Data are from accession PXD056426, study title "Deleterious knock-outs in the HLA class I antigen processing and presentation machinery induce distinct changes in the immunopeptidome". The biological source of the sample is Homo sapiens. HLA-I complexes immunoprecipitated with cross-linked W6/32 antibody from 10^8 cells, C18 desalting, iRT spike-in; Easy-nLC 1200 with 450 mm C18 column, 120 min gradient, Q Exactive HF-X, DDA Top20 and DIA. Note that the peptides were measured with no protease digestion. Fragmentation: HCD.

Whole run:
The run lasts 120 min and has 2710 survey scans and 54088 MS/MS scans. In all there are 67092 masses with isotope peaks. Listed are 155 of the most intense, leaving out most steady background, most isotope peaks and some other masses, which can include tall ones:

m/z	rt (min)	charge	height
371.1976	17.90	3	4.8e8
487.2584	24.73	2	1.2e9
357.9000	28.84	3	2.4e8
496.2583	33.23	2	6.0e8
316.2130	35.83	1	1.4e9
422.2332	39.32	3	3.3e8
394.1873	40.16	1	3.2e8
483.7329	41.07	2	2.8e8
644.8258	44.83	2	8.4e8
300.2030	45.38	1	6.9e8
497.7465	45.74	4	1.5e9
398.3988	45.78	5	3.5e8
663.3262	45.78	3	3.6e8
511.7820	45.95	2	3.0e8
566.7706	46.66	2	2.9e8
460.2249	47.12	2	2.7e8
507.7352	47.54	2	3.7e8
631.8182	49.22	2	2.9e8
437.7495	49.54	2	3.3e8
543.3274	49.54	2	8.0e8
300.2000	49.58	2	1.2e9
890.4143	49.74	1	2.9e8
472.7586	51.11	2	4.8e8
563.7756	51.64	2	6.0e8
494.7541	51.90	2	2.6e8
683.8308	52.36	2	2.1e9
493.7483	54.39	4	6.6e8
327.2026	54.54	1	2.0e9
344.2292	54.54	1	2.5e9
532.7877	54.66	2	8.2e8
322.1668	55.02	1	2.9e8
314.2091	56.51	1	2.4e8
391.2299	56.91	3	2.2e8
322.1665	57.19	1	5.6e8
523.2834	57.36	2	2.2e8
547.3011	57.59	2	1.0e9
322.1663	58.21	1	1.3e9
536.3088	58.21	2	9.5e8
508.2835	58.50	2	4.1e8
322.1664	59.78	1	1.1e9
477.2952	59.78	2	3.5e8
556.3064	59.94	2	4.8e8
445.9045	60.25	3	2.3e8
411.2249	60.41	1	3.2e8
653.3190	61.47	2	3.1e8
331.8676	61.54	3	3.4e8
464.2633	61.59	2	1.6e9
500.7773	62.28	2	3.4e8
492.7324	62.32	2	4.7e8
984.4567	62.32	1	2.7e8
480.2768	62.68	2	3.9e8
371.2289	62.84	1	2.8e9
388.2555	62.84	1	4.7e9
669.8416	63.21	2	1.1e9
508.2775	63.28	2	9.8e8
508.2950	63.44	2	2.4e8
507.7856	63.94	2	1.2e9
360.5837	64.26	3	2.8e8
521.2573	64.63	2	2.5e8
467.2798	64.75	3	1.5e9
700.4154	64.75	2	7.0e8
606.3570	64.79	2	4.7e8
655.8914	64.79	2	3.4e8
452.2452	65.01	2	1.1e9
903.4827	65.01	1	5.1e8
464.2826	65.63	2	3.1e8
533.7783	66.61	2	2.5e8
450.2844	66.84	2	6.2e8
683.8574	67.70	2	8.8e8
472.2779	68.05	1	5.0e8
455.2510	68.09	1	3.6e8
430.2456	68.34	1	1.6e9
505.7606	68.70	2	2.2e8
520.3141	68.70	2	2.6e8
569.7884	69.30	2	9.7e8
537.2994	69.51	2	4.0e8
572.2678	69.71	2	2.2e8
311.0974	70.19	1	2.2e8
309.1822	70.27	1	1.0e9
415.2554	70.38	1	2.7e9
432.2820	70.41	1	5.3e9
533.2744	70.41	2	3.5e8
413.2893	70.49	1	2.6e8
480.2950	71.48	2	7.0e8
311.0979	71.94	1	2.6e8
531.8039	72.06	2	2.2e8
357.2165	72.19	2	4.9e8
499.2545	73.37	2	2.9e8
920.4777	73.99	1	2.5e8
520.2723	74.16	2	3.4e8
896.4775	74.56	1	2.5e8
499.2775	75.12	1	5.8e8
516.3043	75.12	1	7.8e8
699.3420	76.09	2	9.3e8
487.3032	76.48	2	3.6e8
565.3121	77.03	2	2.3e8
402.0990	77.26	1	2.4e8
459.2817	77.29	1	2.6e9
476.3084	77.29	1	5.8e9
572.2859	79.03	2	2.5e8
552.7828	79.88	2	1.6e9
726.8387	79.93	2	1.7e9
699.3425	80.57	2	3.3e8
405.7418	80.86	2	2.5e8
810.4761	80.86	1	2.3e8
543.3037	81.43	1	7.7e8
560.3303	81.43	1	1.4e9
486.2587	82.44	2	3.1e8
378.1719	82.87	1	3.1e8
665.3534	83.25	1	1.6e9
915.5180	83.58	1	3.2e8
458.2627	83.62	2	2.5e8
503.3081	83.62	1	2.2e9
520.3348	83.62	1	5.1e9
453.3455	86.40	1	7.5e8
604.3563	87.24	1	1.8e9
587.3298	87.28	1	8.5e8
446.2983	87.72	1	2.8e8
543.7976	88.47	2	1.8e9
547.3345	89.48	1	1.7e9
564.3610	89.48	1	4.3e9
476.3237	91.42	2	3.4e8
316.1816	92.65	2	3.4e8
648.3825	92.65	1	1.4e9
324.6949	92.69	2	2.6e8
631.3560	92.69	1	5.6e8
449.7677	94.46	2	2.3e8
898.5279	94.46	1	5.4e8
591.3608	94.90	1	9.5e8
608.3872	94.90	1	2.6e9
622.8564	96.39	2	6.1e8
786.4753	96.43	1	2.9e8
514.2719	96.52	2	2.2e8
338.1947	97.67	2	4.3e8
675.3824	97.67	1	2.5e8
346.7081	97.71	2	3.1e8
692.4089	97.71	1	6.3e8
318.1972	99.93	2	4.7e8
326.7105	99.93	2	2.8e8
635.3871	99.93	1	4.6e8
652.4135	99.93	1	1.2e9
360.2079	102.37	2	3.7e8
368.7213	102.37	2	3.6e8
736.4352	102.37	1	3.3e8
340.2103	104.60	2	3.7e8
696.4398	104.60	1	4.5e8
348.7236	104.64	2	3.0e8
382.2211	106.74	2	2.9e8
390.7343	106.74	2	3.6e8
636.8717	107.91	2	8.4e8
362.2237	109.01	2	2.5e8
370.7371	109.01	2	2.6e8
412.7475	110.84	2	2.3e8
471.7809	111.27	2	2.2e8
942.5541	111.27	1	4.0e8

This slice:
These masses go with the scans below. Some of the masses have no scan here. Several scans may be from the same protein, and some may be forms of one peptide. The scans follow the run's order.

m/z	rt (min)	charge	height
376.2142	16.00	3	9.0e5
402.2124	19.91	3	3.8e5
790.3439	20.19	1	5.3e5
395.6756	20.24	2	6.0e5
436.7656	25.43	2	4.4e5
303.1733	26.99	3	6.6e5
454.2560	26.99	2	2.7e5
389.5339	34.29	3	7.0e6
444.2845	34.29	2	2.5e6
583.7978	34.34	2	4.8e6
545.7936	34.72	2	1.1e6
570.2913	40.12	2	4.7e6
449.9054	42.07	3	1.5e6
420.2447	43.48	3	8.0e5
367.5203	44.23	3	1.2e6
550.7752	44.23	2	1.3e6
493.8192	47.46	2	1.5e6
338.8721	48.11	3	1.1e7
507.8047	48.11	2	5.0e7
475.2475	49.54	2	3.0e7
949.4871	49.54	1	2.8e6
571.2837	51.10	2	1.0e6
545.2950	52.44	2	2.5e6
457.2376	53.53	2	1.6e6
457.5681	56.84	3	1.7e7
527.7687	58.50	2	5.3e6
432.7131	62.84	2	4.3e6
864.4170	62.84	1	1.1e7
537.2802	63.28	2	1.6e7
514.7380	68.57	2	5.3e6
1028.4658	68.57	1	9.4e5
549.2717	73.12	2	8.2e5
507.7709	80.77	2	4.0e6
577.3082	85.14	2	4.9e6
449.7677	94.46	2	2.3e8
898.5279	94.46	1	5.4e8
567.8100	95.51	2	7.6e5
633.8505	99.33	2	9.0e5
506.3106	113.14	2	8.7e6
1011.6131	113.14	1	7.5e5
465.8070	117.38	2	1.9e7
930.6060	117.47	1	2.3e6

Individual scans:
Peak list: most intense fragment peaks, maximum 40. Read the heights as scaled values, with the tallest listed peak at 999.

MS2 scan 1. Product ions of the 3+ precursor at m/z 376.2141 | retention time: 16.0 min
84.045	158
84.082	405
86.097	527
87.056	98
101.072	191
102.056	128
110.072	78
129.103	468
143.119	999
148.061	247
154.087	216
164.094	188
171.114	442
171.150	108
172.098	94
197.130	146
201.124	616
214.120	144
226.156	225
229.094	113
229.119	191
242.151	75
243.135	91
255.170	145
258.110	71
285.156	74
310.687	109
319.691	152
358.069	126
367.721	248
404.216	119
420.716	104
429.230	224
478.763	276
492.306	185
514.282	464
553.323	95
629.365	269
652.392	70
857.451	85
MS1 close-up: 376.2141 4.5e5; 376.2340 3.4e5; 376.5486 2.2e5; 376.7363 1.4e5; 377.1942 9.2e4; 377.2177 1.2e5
Potential peptides:
  VAVNNPKKQE, probability 99%
Source protein: Dolichyl-diphosphooligosaccharide--protein glycosyltransferase subunit 4 (OST4, P0C6T2)
Ion assignments: Imm-E-H2O (84.045), Imm-K-NH3 (84.082), Imm-N (87.056), Imm-Q (101.072), Imm-E (102.056), a2 (143.119), y1 (148.061), b2 (171.114), y2-H2O (258.110), int. AVN (285.156), y3 (404.216), y7-NH3^2 (420.716), y7^2 (429.230), y8^2 (478.763), y9^2 (514.282), y5 (629.365), y7 (857.451)

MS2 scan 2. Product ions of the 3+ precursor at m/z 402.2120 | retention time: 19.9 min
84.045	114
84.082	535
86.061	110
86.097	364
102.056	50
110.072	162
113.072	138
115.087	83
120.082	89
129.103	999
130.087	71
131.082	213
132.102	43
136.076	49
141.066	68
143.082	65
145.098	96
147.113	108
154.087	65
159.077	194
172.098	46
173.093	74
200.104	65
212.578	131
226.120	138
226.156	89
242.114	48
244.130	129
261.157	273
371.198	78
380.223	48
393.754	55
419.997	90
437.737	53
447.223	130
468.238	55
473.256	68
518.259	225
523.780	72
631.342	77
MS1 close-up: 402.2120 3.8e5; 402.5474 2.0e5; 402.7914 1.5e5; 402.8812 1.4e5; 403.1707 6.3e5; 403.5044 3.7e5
Potential peptides:
  GTTADKIAADNK, probability 99%
Source protein: Immunoglobulin G-binding protein A (spa, P38507, Staphylococcus aureus), a common contaminant
Ion assignments: Imm-K-NH3 (84.082), Imm-L/I (86.097), y1-H2O (129.103), y1-NH3 (130.087), y2^2 (131.082), b2-H2O (141.066), y1 (147.113), b2 (159.077), b3-H2O (242.114), y2-NH3 (244.130), y2 (261.157), b8-NH3^2 (371.198), y7^2 (380.223), y8^2 (437.737), y4 (447.223), y9^2 (473.256), y5 (518.259), y10^2 (523.780), y6 (631.342)

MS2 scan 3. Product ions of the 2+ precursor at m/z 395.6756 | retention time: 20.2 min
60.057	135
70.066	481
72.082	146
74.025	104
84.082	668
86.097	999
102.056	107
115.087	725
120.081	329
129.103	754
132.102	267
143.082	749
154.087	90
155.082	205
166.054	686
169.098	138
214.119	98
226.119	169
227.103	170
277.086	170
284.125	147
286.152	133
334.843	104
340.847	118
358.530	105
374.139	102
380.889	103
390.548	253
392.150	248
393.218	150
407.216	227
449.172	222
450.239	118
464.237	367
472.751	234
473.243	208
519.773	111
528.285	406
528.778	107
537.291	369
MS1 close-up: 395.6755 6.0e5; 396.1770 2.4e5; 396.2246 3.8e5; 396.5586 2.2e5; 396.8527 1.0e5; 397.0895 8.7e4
Potential peptides:
  AAAGAGPEM[+15.9949], probability 99%
Source protein: Mitogen-activated protein kinase 1 (MAPK1, P28482)
Ion assignments: Imm-P (70.066), Imm-E (102.056), a2 (115.087), b2 (143.082), y1 (166.054), b3 (214.119), int. AGP (226.119), y2-H2O (277.086), int. GPE (284.125), y3-H2O (374.139), y3 (392.150), y4 (449.172)

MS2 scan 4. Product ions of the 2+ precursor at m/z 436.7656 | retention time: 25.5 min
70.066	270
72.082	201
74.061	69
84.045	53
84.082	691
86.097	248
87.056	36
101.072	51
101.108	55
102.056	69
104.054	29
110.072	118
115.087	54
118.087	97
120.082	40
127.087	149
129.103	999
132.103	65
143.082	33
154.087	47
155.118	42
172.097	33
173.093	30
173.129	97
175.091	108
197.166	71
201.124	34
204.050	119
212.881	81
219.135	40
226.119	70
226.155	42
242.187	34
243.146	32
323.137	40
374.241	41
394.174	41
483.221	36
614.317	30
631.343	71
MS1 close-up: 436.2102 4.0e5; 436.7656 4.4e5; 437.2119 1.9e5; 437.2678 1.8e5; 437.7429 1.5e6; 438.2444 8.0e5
Potential peptides:
  KIAADNKL, probability 70%
  KIGEAKNL, probability 20%
More than one sequence is compatible with the scan.
Source protein: Immunoglobulin G-binding protein A (spa, P38507, Staphylococcus aureus), a common contaminant, if the peptide is right
Ion assignments (top candidate): Imm-K-NH3 (84.082), Imm-L/I (86.097), Imm-N (87.056), a1 (101.108), y1 (132.103), b2 (242.187), y3 (374.241), y6-NH3 (614.317), y6 (631.343)

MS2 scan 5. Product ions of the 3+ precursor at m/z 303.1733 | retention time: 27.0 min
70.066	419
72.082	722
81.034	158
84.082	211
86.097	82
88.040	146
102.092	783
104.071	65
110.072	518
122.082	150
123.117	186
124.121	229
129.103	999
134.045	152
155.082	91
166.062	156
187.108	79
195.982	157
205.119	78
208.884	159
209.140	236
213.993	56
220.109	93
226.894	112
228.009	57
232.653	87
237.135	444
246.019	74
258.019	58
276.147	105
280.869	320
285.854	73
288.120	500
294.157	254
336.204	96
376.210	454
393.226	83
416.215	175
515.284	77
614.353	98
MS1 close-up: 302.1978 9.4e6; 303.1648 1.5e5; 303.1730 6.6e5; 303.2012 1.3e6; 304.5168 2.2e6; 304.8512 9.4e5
Potential peptides:
  GVHVVKPGD, probability 99%
Source protein: Immunoglobulin G-binding protein A (spa, P38507, Staphylococcus aureus), a common contaminant
Ion assignments: Imm-P (70.066), Imm-V (72.082), Imm-K-NH3 (84.082), Imm-D (88.040), Imm-H (110.072), a2 (129.103), y1 (134.045), int. PG (155.082), int. VH-CO (209.140), int. VH (237.135), b3-H2O (276.147), y3 (288.120), b3 (294.157), int. VHV (336.204), y7^2 (376.210), b4 (393.226), y4 (416.215), y5 (515.284), y6 (614.353)

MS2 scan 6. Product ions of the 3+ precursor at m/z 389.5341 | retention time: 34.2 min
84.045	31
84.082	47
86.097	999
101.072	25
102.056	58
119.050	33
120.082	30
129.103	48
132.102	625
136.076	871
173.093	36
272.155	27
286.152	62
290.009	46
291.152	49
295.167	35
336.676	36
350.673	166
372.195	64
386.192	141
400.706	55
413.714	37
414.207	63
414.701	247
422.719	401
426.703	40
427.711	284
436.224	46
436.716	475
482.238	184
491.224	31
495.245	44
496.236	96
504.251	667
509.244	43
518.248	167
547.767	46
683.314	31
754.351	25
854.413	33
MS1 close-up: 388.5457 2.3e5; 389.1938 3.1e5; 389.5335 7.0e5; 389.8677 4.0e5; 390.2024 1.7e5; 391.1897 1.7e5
Potential peptides:
  REREEATYL, probability 99%
Source protein: Kinesin-like protein KIF1A (KIF1A, Q12756)
Ion assignments: Imm-E-H2O (84.045), Imm-L/I (86.097), Imm-E (102.056), y1 (132.102), Imm-Y (136.076), int. AT (173.093), b2 (286.152), y2 (295.167), b5^2 (350.673), b6^2 (386.192), b7-H2O^2 (427.711), b7^2 (436.716), b8-H2O^2 (509.244), b8^2 (518.248), b5-NH3 (683.314), b6-NH3 (754.351), b7-H2O (854.413)

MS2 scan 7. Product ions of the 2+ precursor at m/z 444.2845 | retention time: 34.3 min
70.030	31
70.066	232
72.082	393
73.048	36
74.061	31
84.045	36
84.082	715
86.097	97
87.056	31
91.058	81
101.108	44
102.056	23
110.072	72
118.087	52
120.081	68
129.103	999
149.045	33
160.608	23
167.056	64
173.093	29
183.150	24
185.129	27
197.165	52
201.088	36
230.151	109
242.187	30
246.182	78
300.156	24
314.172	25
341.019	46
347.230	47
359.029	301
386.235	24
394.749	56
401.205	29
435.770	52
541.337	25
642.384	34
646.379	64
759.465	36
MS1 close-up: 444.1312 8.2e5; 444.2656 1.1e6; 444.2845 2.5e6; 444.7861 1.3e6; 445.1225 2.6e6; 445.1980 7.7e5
Potential peptides:
  KLAEVTKV, probability 99%
Source protein: Ribonucleoside-diphosphate reductase large subunit (RRM1, P23921)
Ion assignments: Imm-V (72.082), Imm-T (74.061), Imm-E-H2O (84.045), Imm-K-NH3 (84.082), Imm-L/I (86.097), a1 (101.108), Imm-E (102.056), y1 (118.087), b2 (242.187), y2 (246.182), int. AEV (300.156), int. LAE (314.172), y3 (347.230), int. AEVT (401.205), prec-NH3^2 (435.770), b5 (541.337), b6 (642.384), y6 (646.379), y7 (759.465)

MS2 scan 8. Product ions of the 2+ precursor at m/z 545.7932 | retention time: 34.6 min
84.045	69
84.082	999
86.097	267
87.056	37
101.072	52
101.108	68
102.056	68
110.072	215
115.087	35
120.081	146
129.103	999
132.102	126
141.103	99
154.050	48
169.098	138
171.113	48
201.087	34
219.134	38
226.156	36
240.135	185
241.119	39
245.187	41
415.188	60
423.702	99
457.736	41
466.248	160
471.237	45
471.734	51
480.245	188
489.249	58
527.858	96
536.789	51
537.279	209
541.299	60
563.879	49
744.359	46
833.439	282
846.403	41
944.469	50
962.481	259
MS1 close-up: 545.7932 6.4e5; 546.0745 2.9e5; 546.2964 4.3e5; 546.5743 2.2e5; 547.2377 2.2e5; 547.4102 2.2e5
Potential peptides:
  KESSREELL, probability 90%
Source protein: Astrotactin-2 (ASTN2, O75129)
Ion assignments: Imm-E-H2O (84.045), Imm-K-NH3 (84.082), Imm-L/I (86.097), a1 (101.108), Imm-E (102.056), y1 (132.102), b2-H2O (240.135), b2-NH3 (241.119), y2 (245.187), b4-NH3 (415.188), b7^2 (423.702), b8-H2O^2 (471.237), b8-NH3^2 (471.734), b8^2 (480.245), prec-H2O^2 (536.789), prec-NH3^2 (537.279), y7 (833.439), b7 (846.403), y8-H2O (944.469), y8 (962.481)

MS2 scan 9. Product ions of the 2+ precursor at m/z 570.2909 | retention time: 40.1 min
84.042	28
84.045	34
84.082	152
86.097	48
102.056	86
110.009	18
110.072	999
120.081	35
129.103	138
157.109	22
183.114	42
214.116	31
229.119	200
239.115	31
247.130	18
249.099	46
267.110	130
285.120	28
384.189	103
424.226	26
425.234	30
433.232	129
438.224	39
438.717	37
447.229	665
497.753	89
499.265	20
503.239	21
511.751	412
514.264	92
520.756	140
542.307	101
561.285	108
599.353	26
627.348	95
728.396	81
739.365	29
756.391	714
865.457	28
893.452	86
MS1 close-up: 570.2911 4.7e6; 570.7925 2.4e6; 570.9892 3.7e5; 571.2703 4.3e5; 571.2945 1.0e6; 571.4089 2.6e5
Potential peptides:
  REVELEHEV, probability 99%
Source protein: Rab11 family-interacting protein 4 (RAB11FIP4, Q86YS3)
Ion assignments: Imm-E-H2O (84.045), Imm-L/I (86.097), Imm-E (102.056), Imm-H (110.072), y2-H2O (229.119), int. EH-CO (239.115), y2 (247.130), int. EH-H2O (249.099), int. EH (267.110), y3 (384.189), b7-H2O^2 (438.224), b7-NH3^2 (438.717), b7^2 (447.229), b8-NH3^2 (503.239), b8^2 (511.751), b4 (514.264), prec-H2O^2 (561.285), a5 (599.353), b5 (627.348), a6 (728.396), b6-NH3 (739.365), b6 (756.391), a7 (865.457), b7 (893.452)

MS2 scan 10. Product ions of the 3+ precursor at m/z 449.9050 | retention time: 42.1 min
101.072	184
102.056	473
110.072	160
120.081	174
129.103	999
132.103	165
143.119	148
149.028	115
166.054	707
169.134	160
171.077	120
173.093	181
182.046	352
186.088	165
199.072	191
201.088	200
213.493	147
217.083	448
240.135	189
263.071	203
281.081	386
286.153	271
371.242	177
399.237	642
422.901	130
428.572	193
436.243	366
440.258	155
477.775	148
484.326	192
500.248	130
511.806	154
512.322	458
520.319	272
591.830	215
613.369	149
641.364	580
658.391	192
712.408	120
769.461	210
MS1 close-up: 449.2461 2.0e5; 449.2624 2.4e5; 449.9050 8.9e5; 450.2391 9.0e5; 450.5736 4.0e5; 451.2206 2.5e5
Potential peptides:
  RELLEKQGIDM[+15.9949], probability 99%
Source protein: Kinesin-like protein KIF1A (KIF1A, Q12756) (or a close relative)
Ion assignments: Imm-Q (101.072), Imm-E (102.056), y1 (166.054), y2-CH4SO (217.083), y2-H2O (263.071), y2 (281.081), b2 (286.153), a3 (371.242), b3 (399.237), prec-CH4SO^3 (428.572), b7-H2O^2 (440.258), b8^2 (477.775), a4 (484.326), b4 (512.322), b10^2 (591.830), a5 (613.369), b5 (641.364), b6 (769.461)

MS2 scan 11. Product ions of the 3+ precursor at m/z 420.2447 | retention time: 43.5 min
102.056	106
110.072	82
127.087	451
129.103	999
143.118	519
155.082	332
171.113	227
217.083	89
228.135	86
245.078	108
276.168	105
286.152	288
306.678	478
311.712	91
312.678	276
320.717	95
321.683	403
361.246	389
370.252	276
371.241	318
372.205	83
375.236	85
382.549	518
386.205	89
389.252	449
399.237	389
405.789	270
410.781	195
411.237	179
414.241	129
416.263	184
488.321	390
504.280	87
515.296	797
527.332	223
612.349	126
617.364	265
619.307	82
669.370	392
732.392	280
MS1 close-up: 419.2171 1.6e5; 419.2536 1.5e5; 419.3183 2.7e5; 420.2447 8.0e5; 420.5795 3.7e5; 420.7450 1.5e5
Potential peptides:
  RELKDEVTRL, probability 99%
Source protein: Kinesin-like protein KIF1A (KIF1A, Q12756)
Ion assignments: Imm-E (102.056), b2 (286.152), b5-H2O^2 (312.678), b5^2 (321.683), a3 (371.241), b6^2 (386.205), y3 (389.252), b3 (399.237), prec-H2O^3 (414.241), y4 (488.321), b4 (527.332), y5 (617.364), y6 (732.392)

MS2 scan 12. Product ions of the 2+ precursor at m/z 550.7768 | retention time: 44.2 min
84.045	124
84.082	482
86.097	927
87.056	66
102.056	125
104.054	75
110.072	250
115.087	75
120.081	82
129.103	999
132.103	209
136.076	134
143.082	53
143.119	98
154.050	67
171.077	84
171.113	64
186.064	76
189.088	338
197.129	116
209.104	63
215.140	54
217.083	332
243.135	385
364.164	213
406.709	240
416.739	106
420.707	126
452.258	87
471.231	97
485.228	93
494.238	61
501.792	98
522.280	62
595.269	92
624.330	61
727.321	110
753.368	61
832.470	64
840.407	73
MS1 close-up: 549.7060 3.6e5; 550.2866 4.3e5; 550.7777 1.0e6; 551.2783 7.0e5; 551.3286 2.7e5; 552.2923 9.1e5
Potential peptides:
  SEMKHNLEL, probability 98%
Source protein: MYND-type zinc finger-containing chromatin reader ZMYND8 (ZMYND8, Q9ULU4)
Ion assignments: Imm-E-H2O (84.045), Imm-K-NH3 (84.082), Imm-L/I (86.097), Imm-N (87.056), Imm-E (102.056), Imm-M (104.054), Imm-H (110.072), y1 (132.103), a2 (189.088), b2 (217.083), y2-H2O (243.135), b6^2 (364.164), b7^2 (420.707), b8^2 (485.228), int. HNLE (494.238), b5-H2O (595.269), b6 (727.321), b7 (840.407)

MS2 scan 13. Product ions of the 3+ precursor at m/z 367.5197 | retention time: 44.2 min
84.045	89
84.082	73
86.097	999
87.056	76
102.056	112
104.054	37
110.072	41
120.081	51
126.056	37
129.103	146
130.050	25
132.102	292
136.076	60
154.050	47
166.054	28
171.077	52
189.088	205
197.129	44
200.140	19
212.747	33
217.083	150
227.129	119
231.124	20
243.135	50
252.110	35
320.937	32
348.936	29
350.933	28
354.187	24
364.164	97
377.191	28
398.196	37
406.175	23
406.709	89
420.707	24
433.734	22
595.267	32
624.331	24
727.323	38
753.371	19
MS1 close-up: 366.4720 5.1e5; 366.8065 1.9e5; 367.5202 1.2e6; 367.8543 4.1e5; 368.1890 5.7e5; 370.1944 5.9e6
Same neutral mass as scan 12, in a different charge state and at about the same time. Shared peaks include that scan's b2, b6, b6^2, b7^2 and y1.
Potential peptides:
  SEMKHNLEL, probability 99%
Source protein: MYND-type zinc finger-containing chromatin reader ZMYND8 (ZMYND8, Q9ULU4)
Ion assignments: Imm-E-H2O (84.045), Imm-K-NH3 (84.082), Imm-L/I (86.097), Imm-N (87.056), Imm-E (102.056), Imm-M (104.054), Imm-H (110.072), y1 (132.102), a2 (189.088), b2 (217.083), y2-H2O (243.135), int. HN (252.110), b6^2 (364.164), b7^2 (420.707), y7-H2O^2 (433.734), b5-H2O (595.267), b6 (727.323)

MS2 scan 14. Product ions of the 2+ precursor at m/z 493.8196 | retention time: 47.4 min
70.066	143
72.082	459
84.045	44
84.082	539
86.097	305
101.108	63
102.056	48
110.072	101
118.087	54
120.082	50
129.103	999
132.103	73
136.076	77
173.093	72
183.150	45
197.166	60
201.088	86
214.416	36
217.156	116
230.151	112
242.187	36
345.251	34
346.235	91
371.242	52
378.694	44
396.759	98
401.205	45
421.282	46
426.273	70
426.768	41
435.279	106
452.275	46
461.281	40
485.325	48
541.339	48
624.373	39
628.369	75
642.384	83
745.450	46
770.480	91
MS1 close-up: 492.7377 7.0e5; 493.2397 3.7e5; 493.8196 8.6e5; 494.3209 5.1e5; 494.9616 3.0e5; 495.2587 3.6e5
Relative to scan 7, this peptide measures about 99.07 Da heavier. Recurring here: that scan's b2, b5, b6 and y1. Shifted by that mass: scan 7's y2 to 345.251 (y3 here), y6 to 745.450 (y7 here).
Potential peptides:
  KLAEVTKVV, probability 99%
Source protein: Ribonucleoside-diphosphate reductase large subunit (RRM1, P23921)
Ion assignments: Imm-V (72.082), Imm-E-H2O (84.045), Imm-K-NH3 (84.082), Imm-L/I (86.097), a1 (101.108), Imm-E (102.056), y1 (118.087), y2 (217.156), b2 (242.187), y3 (345.251), int. AEVT (401.205), b8-H2O^2 (426.273), b8-NH3^2 (426.768), b8^2 (435.279), b5 (541.339), b6-H2O (624.373), b6 (642.384), y7 (745.450), b7 (770.480)

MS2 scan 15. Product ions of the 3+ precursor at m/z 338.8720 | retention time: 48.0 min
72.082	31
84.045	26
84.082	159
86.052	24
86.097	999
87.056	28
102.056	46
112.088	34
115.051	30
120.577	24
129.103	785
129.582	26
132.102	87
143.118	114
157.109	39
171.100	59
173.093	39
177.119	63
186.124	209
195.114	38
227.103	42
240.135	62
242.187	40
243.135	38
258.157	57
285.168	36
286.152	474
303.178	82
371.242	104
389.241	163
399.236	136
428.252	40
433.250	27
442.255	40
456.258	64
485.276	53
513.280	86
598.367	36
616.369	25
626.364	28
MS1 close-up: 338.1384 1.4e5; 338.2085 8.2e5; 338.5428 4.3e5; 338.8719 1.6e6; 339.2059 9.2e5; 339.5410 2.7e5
Potential peptides:
  REIGGIKEL, probability 99%
Source protein: Zinc finger FYVE domain-containing protein 16 (ZFYVE16, Q7Z3T8)
Ion assignments: Imm-E-H2O (84.045), Imm-K-NH3 (84.082), Imm-L/I (86.097), int. GG-CO (87.056), Imm-E (102.056), Imm-R-NH3 (112.088), int. GG (115.051), y1 (132.102), int. IK (242.187), y2-H2O (243.135), a2 (258.157), b2 (286.152), a3 (371.242), y3 (389.241), b3 (399.236), int. GIKE (428.252), b8-H2O^2 (433.250), b8^2 (442.255), b4 (456.258), b5 (513.280), a6 (598.367), y6 (616.369), b6 (626.364)

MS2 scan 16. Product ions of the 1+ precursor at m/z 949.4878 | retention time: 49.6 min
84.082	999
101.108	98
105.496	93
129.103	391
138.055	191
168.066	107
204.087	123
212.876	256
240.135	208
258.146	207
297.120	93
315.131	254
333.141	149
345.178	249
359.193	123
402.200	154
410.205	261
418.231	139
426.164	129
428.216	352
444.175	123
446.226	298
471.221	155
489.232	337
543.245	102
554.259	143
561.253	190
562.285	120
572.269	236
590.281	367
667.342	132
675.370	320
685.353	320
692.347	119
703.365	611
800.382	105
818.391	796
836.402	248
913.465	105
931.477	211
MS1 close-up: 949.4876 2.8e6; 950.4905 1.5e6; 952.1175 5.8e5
Potential peptides:
  KESGSTLDL, probability 99%
Source protein: MYND-type zinc finger-containing chromatin reader ZMYND8 (ZMYND8, Q9ULU4)
Ion assignments: Imm-K-NH3 (84.082), a1 (101.108), b2 (258.146), int. SGST (333.141), b3 (345.178), int. GSTL (359.193), b4 (402.200), b5-H2O (471.221), b5 (489.232), a6 (562.285), b6-H2O (572.269), b6 (590.281), a7 (675.370), b7-H2O (685.353), y7 (692.347), b7 (703.365), b8-H2O (800.382), b8 (818.391), prec-H2O (931.477)

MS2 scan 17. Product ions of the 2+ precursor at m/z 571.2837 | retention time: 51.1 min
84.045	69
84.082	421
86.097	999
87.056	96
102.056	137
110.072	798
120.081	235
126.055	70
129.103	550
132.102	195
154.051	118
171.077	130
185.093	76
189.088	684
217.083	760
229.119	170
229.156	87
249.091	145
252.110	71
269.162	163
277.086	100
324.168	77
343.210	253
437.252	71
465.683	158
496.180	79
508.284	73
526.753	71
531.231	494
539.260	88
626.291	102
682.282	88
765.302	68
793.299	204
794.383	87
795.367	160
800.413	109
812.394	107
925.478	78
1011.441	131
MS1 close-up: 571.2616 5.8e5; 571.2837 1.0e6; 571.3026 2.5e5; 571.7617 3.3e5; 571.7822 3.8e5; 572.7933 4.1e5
Potential peptides:
  SELSVHNENL, probability 90%
Source protein: Nesprin-1 (SYNE1, Q8NF91)
Ion assignments: Imm-E-H2O (84.045), Imm-L/I (86.097), Imm-N (87.056), Imm-E (102.056), Imm-H (110.072), y1 (132.102), a2 (189.088), b2 (217.083), y2-NH3 (229.119), int. HN (252.110), int. SVH (324.168), int. LSVH (437.252), y5 (626.291), y7-H2O (794.383), y7-NH3 (795.367), y7 (812.394), y8 (925.478)

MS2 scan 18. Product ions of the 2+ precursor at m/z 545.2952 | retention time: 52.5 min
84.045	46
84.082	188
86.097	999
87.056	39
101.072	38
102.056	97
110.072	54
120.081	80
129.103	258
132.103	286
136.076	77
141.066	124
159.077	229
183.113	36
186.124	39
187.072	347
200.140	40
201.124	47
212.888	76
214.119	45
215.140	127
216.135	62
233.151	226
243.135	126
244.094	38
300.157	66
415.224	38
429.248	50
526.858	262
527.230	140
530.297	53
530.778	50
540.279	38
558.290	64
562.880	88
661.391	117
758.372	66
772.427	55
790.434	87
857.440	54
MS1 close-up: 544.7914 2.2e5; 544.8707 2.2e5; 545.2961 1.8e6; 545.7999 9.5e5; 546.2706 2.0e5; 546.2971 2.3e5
Potential peptides:
  AEVESKKGEL, probability 99%
Source protein: Nesprin-1 (SYNE1, Q8NF91)
Ion assignments: Imm-E-H2O (84.045), Imm-K-NH3 (84.082), Imm-L/I (86.097), Imm-E (102.056), y1 (132.103), y2-H2O (243.135), b3 (300.157), b8^2 (415.224), y6 (661.391), b7 (772.427), y7 (790.434)

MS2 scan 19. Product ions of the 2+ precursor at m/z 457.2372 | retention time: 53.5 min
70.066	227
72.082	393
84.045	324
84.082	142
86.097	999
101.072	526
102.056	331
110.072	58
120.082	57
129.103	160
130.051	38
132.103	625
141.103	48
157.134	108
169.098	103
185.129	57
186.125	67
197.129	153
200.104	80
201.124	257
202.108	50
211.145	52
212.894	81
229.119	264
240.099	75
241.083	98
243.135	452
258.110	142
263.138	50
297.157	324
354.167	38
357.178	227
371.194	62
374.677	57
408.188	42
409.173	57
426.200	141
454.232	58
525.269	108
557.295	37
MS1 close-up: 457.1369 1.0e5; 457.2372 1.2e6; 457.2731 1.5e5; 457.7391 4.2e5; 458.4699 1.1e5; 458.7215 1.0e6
Potential peptides:
  VEQPAQEL, probability 85%
Source protein: Zinc finger protein ZFAT (ZFAT, Q9P243)
Ion assignments: Imm-P (70.066), Imm-V (72.082), Imm-E-H2O (84.045), Imm-L/I (86.097), Imm-Q (101.072), Imm-E (102.056), y1 (132.103), int. PA-CO (141.103), int. PA (169.098), int. AQ (200.104), a2 (201.124), b2 (229.119), int. EQ-H2O (240.099), y2-H2O (243.135), int. EQ (258.110), int. QPA (297.157), b3 (357.178), y3-H2O (371.194), int. EQPA (426.200), b4 (454.232), b5 (525.269), y5 (557.295)

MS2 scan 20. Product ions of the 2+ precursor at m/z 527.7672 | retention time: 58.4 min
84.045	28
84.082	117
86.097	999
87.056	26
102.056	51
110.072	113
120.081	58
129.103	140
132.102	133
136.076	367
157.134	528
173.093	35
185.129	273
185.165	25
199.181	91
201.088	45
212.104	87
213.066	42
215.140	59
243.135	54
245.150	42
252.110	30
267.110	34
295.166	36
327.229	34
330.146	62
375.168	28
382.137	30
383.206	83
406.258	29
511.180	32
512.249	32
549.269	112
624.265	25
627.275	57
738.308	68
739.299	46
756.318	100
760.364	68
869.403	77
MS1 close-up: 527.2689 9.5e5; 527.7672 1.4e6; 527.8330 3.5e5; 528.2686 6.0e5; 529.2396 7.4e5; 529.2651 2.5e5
Potential peptides:
  KEAGYPNYL, probability 90%
Source protein: Mis18-binding protein 1 (MIS18BP1, Q6P0N0)
Ion assignments: Imm-E-H2O (84.045), Imm-K-NH3 (84.082), Imm-L/I (86.097), Imm-N (87.056), Imm-E (102.056), y1 (132.102), Imm-Y (136.076), y2 (295.166), int. YPN (375.168), b5 (549.269), b7 (760.364)

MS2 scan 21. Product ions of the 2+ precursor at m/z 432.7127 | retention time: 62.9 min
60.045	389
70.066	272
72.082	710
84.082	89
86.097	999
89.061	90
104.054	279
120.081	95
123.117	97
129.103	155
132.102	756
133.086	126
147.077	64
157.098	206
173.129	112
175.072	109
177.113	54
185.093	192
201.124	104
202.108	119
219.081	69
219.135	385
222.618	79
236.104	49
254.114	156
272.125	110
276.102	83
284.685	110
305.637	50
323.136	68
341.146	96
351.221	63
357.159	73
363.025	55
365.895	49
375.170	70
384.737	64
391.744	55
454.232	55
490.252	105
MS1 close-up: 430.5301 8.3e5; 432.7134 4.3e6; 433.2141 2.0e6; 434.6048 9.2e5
Potential peptides:
  VGMSPSSSL, probability 98%
Source protein: Kinesin-like protein KIF1A (KIF1A, Q12756)
Ion assignments: Imm-S (60.045), Imm-P (70.066), Imm-V (72.082), Imm-L/I (86.097), Imm-M (104.054), a2 (129.103), y1 (132.102), int. SS-CO (147.077), b2 (157.098), int. SS (175.072), int. SP (185.093), y2-H2O (201.124), int. MS (219.081), y2 (219.135), int. SPS-H2O (254.114), int. SPS (272.125), int. GMS (276.102), b4-H2O (357.159), b4 (375.170), y5 (490.252)

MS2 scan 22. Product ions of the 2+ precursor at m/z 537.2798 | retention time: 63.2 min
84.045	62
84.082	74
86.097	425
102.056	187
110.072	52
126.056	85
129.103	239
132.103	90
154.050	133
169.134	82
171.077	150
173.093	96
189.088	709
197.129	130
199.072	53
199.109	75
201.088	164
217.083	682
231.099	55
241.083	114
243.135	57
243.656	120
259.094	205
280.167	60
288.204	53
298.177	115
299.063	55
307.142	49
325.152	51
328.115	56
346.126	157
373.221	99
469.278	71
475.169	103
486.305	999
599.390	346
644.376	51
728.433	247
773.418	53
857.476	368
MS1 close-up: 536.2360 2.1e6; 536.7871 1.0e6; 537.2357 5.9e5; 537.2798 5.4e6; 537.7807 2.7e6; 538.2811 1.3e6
Potential peptides:
  SEEELPTRL, probability 99%
Source protein: G protein-coupled receptor kinase 6 (GRK6, P43250)
Ion assignments: Imm-E-H2O (84.045), Imm-L/I (86.097), Imm-E (102.056), y1 (132.103), a2 (189.088), b2-H2O (199.072), int. PT (199.109), b2 (217.083), int. EE-CO (231.099), int. EE-H2O (241.083), int. EL (243.135), y4^2 (243.656), int. EE (259.094), y2 (288.204), b3-H2O (328.115), b3 (346.126), y4-NH3 (469.278), b4 (475.169), y4 (486.305), y5 (599.390), y6 (728.433), y7 (857.476)

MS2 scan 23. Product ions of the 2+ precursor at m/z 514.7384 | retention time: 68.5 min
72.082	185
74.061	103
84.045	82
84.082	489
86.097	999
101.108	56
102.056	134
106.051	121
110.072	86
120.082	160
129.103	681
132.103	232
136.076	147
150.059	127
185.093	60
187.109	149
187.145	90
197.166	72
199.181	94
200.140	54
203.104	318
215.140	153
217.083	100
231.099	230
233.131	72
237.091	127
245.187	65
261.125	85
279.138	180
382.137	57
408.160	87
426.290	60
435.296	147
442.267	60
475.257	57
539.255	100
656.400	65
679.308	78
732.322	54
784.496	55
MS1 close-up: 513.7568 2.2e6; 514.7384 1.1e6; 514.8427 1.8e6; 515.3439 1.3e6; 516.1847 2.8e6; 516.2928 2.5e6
Potential peptides:
  TETGTPYM[+15.9949]L, probability 99%
Source protein: Ribonucleoside-diphosphate reductase large subunit (RRM1, P23921)
Ion assignments: a1 (74.061), Imm-E-H2O (84.045), Imm-L/I (86.097), Imm-E (102.056), y1 (132.103), Imm-Y (136.076), a2 (203.104), y2-CH4SO (215.140), b2 (231.099), y2-H2O (261.125), y2 (279.138), int. PYM[+15.9949] (408.160), y4-CH4SO (475.257), y4 (539.255), y6-H2O (679.308), b7-H2O (732.322)

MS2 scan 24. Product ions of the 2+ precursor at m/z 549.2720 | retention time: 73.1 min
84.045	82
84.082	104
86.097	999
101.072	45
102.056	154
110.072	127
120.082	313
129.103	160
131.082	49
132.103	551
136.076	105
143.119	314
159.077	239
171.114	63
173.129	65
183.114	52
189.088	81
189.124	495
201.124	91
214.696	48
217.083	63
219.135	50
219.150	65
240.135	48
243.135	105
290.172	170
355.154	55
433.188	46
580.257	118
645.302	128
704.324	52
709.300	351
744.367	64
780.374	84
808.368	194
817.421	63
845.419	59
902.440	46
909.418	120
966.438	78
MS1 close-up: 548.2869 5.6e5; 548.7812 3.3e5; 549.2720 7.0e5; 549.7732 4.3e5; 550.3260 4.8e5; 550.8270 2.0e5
Potential peptides:
  REM[+15.9949]FEVTGL, probability 99%
Source protein: Chitinase domain-containing protein 1 (CHID1, Q9BWS9)
Ion assignments: Imm-E-H2O (84.045), Imm-L/I (86.097), Imm-E (102.056), Imm-F (120.082), int. TG-CO (131.082), y1 (132.103), int. TG (159.077), y2-H2O (171.114), int. VT-CO (173.129), int. VT-H2O (183.114), y2 (189.124), int. VT (201.124), y3 (290.172), b5^2 (355.154), b3 (433.188), b4 (580.257), b5-CH4SO (645.302), b5 (709.300), b6-CH4SO (744.367), a6 (780.374), b6 (808.368), b7-CH4SO (845.419), b8-CH4SO (902.440), b7 (909.418), b8 (966.438)

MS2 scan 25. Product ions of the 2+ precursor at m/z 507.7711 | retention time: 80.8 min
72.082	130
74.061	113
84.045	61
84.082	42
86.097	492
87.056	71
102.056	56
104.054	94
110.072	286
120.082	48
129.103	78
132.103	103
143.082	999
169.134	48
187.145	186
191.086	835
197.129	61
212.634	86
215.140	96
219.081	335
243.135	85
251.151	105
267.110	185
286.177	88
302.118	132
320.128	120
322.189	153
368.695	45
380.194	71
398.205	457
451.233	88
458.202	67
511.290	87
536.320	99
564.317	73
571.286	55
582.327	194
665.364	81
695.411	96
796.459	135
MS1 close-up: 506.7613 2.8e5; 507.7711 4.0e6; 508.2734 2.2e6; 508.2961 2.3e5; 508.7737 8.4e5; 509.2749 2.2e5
Potential peptides:
  SMTLAIHEI, probability 99%
Source protein: Sphingolipid delta(4)-desaturase DES1 (DEGS1, O15121)
Ion assignments: Imm-T (74.061), Imm-E-H2O (84.045), Imm-L/I (86.097), Imm-E (102.056), Imm-M (104.054), Imm-H (110.072), y1 (132.103), int. TL-CO (187.145), a2 (191.086), int. TL-H2O (197.129), int. TL (215.140), b2 (219.081), y2-H2O (243.135), int. IH (251.151), int. HE (267.110), int. TLA (286.177), b3-H2O (302.118), b3 (320.128), int. AIH (322.189), b7-H2O^2 (368.695), y3-H2O (380.194), y3 (398.205), int. AIHE (451.233), y4 (511.290), y5-H2O (564.317), y5 (582.327), y6 (695.411), y7 (796.459)

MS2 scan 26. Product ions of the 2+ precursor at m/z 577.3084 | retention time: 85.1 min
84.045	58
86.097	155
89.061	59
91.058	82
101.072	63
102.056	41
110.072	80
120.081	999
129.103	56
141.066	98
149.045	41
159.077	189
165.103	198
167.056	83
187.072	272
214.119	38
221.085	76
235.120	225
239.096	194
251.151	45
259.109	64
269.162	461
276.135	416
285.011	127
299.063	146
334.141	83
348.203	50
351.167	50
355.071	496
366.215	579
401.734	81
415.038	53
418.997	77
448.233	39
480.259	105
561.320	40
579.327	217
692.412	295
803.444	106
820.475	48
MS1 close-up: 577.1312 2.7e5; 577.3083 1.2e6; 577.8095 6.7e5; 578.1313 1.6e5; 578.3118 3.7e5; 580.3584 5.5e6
Potential peptides:
  GEFQIVNPHL, probability 99%
Source protein: Ribonucleoside-diphosphate reductase large subunit (RRM1, P23921)
Ion assignments: Imm-E-H2O (84.045), Imm-L/I (86.097), Imm-Q (101.072), Imm-E (102.056), Imm-H (110.072), Imm-F (120.081), a2 (159.077), b2 (187.072), int. VN (214.119), int. PH (235.120), y2-H2O (251.151), y2 (269.162), int. FQ (276.135), b3 (334.141), y3-H2O (348.203), y3 (366.215), int. VNPH (448.233), y4 (480.259), y5 (579.327), y6 (692.412), y7-NH3 (803.444), y7 (820.475)

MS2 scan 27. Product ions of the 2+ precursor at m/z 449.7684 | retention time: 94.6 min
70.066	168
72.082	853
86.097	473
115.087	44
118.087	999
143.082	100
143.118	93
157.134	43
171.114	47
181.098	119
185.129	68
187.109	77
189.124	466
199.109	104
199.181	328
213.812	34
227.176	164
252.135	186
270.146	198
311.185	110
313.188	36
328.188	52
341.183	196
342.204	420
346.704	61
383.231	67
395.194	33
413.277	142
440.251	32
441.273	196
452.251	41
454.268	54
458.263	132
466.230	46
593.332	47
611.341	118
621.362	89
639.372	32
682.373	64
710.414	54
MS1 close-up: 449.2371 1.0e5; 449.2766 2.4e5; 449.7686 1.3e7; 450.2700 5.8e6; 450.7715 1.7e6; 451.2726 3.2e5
Potential peptides:
  LLDVPTAAV, probability 99%
Source protein: Gamma-interferon-inducible lysosomal thiol reductase (IFI30, P13284)
Ion assignments: Imm-P (70.066), Imm-V (72.082), Imm-L/I (86.097), int. AA-CO (115.087), y1 (118.087), int. AA (143.082), y2-H2O (171.114), int. PT-H2O (181.098), y2 (189.124), int. PT (199.109), a2 (199.181), b2 (227.176), int. PTA-H2O (252.135), int. PTA (270.146), int. LDV (328.188), int. PTAA (341.183), b3 (342.204), a4 (413.277), y5-H2O (440.251), b4 (441.273), y5 (458.263), b6-H2O (621.362), b6 (639.372), b7 (710.414)

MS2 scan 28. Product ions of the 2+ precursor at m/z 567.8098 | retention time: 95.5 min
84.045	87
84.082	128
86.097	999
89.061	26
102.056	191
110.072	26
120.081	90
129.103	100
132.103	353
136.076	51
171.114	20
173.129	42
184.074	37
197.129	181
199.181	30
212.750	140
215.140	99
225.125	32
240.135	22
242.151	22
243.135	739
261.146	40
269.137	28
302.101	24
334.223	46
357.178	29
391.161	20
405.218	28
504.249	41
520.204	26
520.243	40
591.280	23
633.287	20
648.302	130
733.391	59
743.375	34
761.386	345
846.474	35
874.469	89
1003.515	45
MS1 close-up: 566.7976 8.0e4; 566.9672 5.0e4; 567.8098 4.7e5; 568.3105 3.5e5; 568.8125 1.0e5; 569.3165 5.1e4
Potential peptides:
  KEFDAGIIEL, probability 99%
Source protein: Nesprin-1 (SYNE1, Q8NF91)
Ion assignments: Imm-E-H2O (84.045), Imm-K-NH3 (84.082), Imm-L/I (86.097), Imm-E (102.056), Imm-F (120.081), y1 (132.103), int. GI (171.114), b2-H2O (240.135), int. AGI (242.151), y2-H2O (243.135), y2 (261.146), int. DAGI (357.178), int. FDAG (391.161), b3 (405.218), b4 (520.243), b5 (591.280), b6 (648.302), a7 (733.391), b7-H2O (743.375), b7 (761.386), a8 (846.474), b8 (874.469), b9 (1003.515)

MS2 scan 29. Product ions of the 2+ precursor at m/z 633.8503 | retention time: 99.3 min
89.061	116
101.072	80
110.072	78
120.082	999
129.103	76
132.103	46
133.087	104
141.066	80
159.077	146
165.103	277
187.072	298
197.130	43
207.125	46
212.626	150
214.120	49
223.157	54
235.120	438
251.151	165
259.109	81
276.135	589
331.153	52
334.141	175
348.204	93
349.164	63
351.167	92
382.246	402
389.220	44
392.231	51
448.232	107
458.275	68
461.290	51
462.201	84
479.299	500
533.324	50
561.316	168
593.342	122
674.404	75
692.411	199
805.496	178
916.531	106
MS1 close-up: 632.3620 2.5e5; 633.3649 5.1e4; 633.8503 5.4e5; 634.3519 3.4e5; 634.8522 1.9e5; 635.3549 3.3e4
Against scan 26, the neutral mass is about 113.08 Da heavier. Shared peaks include scan 26's b2 and b3. Shifted by that mass: scan 26's y2 to 382.246 (y3 here), y3 to 479.299 (y4 here), y4 to 593.342 (y5 here), y5 to 692.411 (y6 here), y6 to 805.496 (y7 here).
Potential peptides:
  GEFQIVNPHLL, probability 99%
Source protein: Ribonucleoside-diphosphate reductase large subunit (RRM1, P23921)
Ion assignments: Imm-Q (101.072), Imm-H (110.072), Imm-F (120.082), y1 (132.103), a2 (159.077), b2 (187.072), int. PH-CO (207.125), int. VN (214.120), int. HL-CO (223.157), int. PH (235.120), int. HL (251.151), int. FQ (276.135), b3 (334.141), int. PHL (348.204), int. NPH (349.164), y3 (382.246), int. FQI (389.220), int. VNPH (448.232), y4-H2O (461.290), b4 (462.201), y4 (479.299), y5 (593.342), y6 (692.411), y7 (805.496), y8-NH3 (916.531)

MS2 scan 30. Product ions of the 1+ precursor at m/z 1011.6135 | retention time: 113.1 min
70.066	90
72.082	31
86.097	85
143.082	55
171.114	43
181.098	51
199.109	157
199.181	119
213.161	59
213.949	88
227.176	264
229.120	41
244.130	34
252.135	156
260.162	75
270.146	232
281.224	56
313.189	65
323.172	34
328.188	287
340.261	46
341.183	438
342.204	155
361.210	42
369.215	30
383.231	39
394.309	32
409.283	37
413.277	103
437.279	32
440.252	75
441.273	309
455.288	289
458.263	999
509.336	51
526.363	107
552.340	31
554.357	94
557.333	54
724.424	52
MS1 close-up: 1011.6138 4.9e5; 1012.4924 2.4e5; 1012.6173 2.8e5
Compared with scan 27, the neutral mass is about 113.08 Da heavier. Shared peaks include that scan's b2 and y5. Moved by the same mass: that scan's b3 to 455.288 (b4 here), b4 to 554.357 (b5 here).
Potential peptides:
  LLLDVPTAAV, probability 99%
Source protein: Gamma-interferon-inducible lysosomal thiol reductase (IFI30, P13284)
Ion assignments: Imm-P (70.066), Imm-V (72.082), Imm-L/I (86.097), int. AA (143.082), y2-H2O (171.114), int. PT-H2O (181.098), int. PT (199.109), a2 (199.181), b2 (227.176), int. LD (229.120), int. TAA (244.130), int. PTA-H2O (252.135), y3 (260.162), int. PTA (270.146), int. LDV (328.188), b3 (340.261), int. PTAA (341.183), int. LLD (342.204), y4 (361.210), int. VPTA (369.215), y5-H2O (440.252), int. LLDV (441.273), b4 (455.288), y5 (458.263), a5 (526.363), b5 (554.357), y6 (557.333)

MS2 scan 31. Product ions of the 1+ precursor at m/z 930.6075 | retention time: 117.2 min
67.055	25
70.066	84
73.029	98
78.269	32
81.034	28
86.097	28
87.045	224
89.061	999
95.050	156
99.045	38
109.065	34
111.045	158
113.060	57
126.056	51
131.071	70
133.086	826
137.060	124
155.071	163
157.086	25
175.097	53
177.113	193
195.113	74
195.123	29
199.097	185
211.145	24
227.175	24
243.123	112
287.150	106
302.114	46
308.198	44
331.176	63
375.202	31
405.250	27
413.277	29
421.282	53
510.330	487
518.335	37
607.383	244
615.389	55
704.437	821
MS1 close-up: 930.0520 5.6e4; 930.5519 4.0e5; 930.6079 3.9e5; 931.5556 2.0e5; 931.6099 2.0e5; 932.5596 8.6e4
Potential peptides:
  LLPPPPLLA, probability 90%
  LLPPPIAPL, probability 5%
More than one sequence is compatible with the scan.
Source protein: Astrotactin-2 (ASTN2, O75129)
Ion assignments (top candidate): Imm-P (70.066), Imm-L/I (86.097), b2 (227.175), int. LPP (308.198), int. LPPP (405.250), y4 (413.277), b4 (421.282), y5 (510.330), b5 (518.335), y6 (607.383), b6 (615.389), y7 (704.437)

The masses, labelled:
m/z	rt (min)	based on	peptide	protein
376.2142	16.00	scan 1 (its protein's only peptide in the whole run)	VAVNNPKKQE	OST4 (rests on one peptide)
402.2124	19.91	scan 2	GTTADKIAADNK	spa of Staphylococcus aureus, a contaminant
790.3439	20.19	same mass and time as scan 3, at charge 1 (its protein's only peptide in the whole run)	AAAGAGPEM[+15.9949]	MAPK1 (rests on one peptide)
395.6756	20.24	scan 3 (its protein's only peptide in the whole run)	AAAGAGPEM[+15.9949]	MAPK1 (rests on one peptide)
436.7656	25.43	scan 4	KIAADNKL (uncertain)	spa of Staphylococcus aureus, a contaminant, if the peptide is right
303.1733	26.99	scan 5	GVHVVKPGD	spa of Staphylococcus aureus, a contaminant
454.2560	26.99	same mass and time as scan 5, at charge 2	GVHVVKPGD	spa of Staphylococcus aureus, a contaminant
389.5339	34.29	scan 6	REREEATYL	KIF1A
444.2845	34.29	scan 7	KLAEVTKV	RRM1
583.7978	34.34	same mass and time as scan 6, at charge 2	REREEATYL	KIF1A
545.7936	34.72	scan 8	KESSREELL	ASTN2
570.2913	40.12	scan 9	REVELEHEV	RAB11FIP4
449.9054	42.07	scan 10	RELLEKQGIDM[+15.9949]	KIF1A (or a close relative)
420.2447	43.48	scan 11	RELKDEVTRL	KIF1A
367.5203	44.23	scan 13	SEMKHNLEL	ZMYND8
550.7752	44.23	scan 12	SEMKHNLEL	ZMYND8
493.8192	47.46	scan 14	KLAEVTKVV	RRM1
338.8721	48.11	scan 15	REIGGIKEL	ZFYVE16
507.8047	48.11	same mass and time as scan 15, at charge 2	REIGGIKEL	ZFYVE16
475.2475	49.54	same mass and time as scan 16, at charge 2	KESGSTLDL	ZMYND8
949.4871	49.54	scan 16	KESGSTLDL	ZMYND8
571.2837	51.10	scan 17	SELSVHNENL	SYNE1
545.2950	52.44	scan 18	AEVESKKGEL	SYNE1
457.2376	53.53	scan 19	VEQPAQEL	ZFAT
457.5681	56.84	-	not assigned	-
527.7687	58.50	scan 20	KEAGYPNYL	MIS18BP1
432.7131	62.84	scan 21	VGMSPSSSL	KIF1A
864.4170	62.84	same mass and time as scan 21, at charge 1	VGMSPSSSL	KIF1A
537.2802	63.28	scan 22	SEEELPTRL	GRK6
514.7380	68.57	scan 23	TETGTPYM[+15.9949]L	RRM1
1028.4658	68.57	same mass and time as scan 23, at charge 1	TETGTPYM[+15.9949]L	RRM1
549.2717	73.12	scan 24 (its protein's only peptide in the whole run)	REM[+15.9949]FEVTGL	CHID1 (rests on one peptide)
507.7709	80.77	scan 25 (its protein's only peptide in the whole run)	SMTLAIHEI	DEGS1 (rests on one peptide)
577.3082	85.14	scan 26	GEFQIVNPHL	RRM1
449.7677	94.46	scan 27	LLDVPTAAV	IFI30
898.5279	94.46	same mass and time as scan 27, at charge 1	LLDVPTAAV	IFI30
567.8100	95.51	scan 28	KEFDAGIIEL	SYNE1
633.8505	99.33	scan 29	GEFQIVNPHLL	RRM1
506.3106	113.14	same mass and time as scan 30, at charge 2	LLLDVPTAAV	IFI30
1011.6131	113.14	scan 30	LLLDVPTAAV	IFI30
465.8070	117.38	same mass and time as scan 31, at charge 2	LLPPPPLLA	ASTN2
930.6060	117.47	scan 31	LLPPPPLLA	ASTN2

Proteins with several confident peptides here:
- Scans 2 and 5: 2 peptides of Immunoglobulin G-binding protein A (spa, P38507, Staphylococcus aureus), a common contaminant. These scans cover residues 413-421 and 431-442 of its 508 residues. Scan 4 may belong here too.
- Scans 6, 10, 11 and 21: 4 peptides of Kinesin-like protein KIF1A (KIF1A, Q12756). These scans cover residues 370-379, 399-407, 624-634 and 651-659 of its 1690 residues. 1 of the peptides could also come from a close relative.
- Scans 7, 14, 23, 26 and 29: 5 peptides of Ribonucleoside-diphosphate reductase large subunit (RRM1, P23921). These scans cover residues 398-406, 465-473 and 632-642 of its 792 residues.
- Scans 8 and 31: 2 peptides of Astrotactin-2 (ASTN2, O75129). These scans cover residues 41-49 and 886-894 of its 1339 residues.
- Scans 12, 13 and 16: 2 peptides of MYND-type zinc finger-containing chromatin reader ZMYND8 (ZMYND8, Q9ULU4). These scans cover residues 979-987 and 1115-1123 of its 1186 residues.
- Scans 17, 18 and 28: 3 peptides of Nesprin-1 (SYNE1, Q8NF91). These scans cover residues 1811-1820, 6141-6150 and 6534-6543 of its 8797 residues.
- Scans 27 and 30: 2 peptides of Gamma-interferon-inducible lysosomal thiol reductase (IFI30, P13284). These scans cover residues 15-24 of its 250 residues.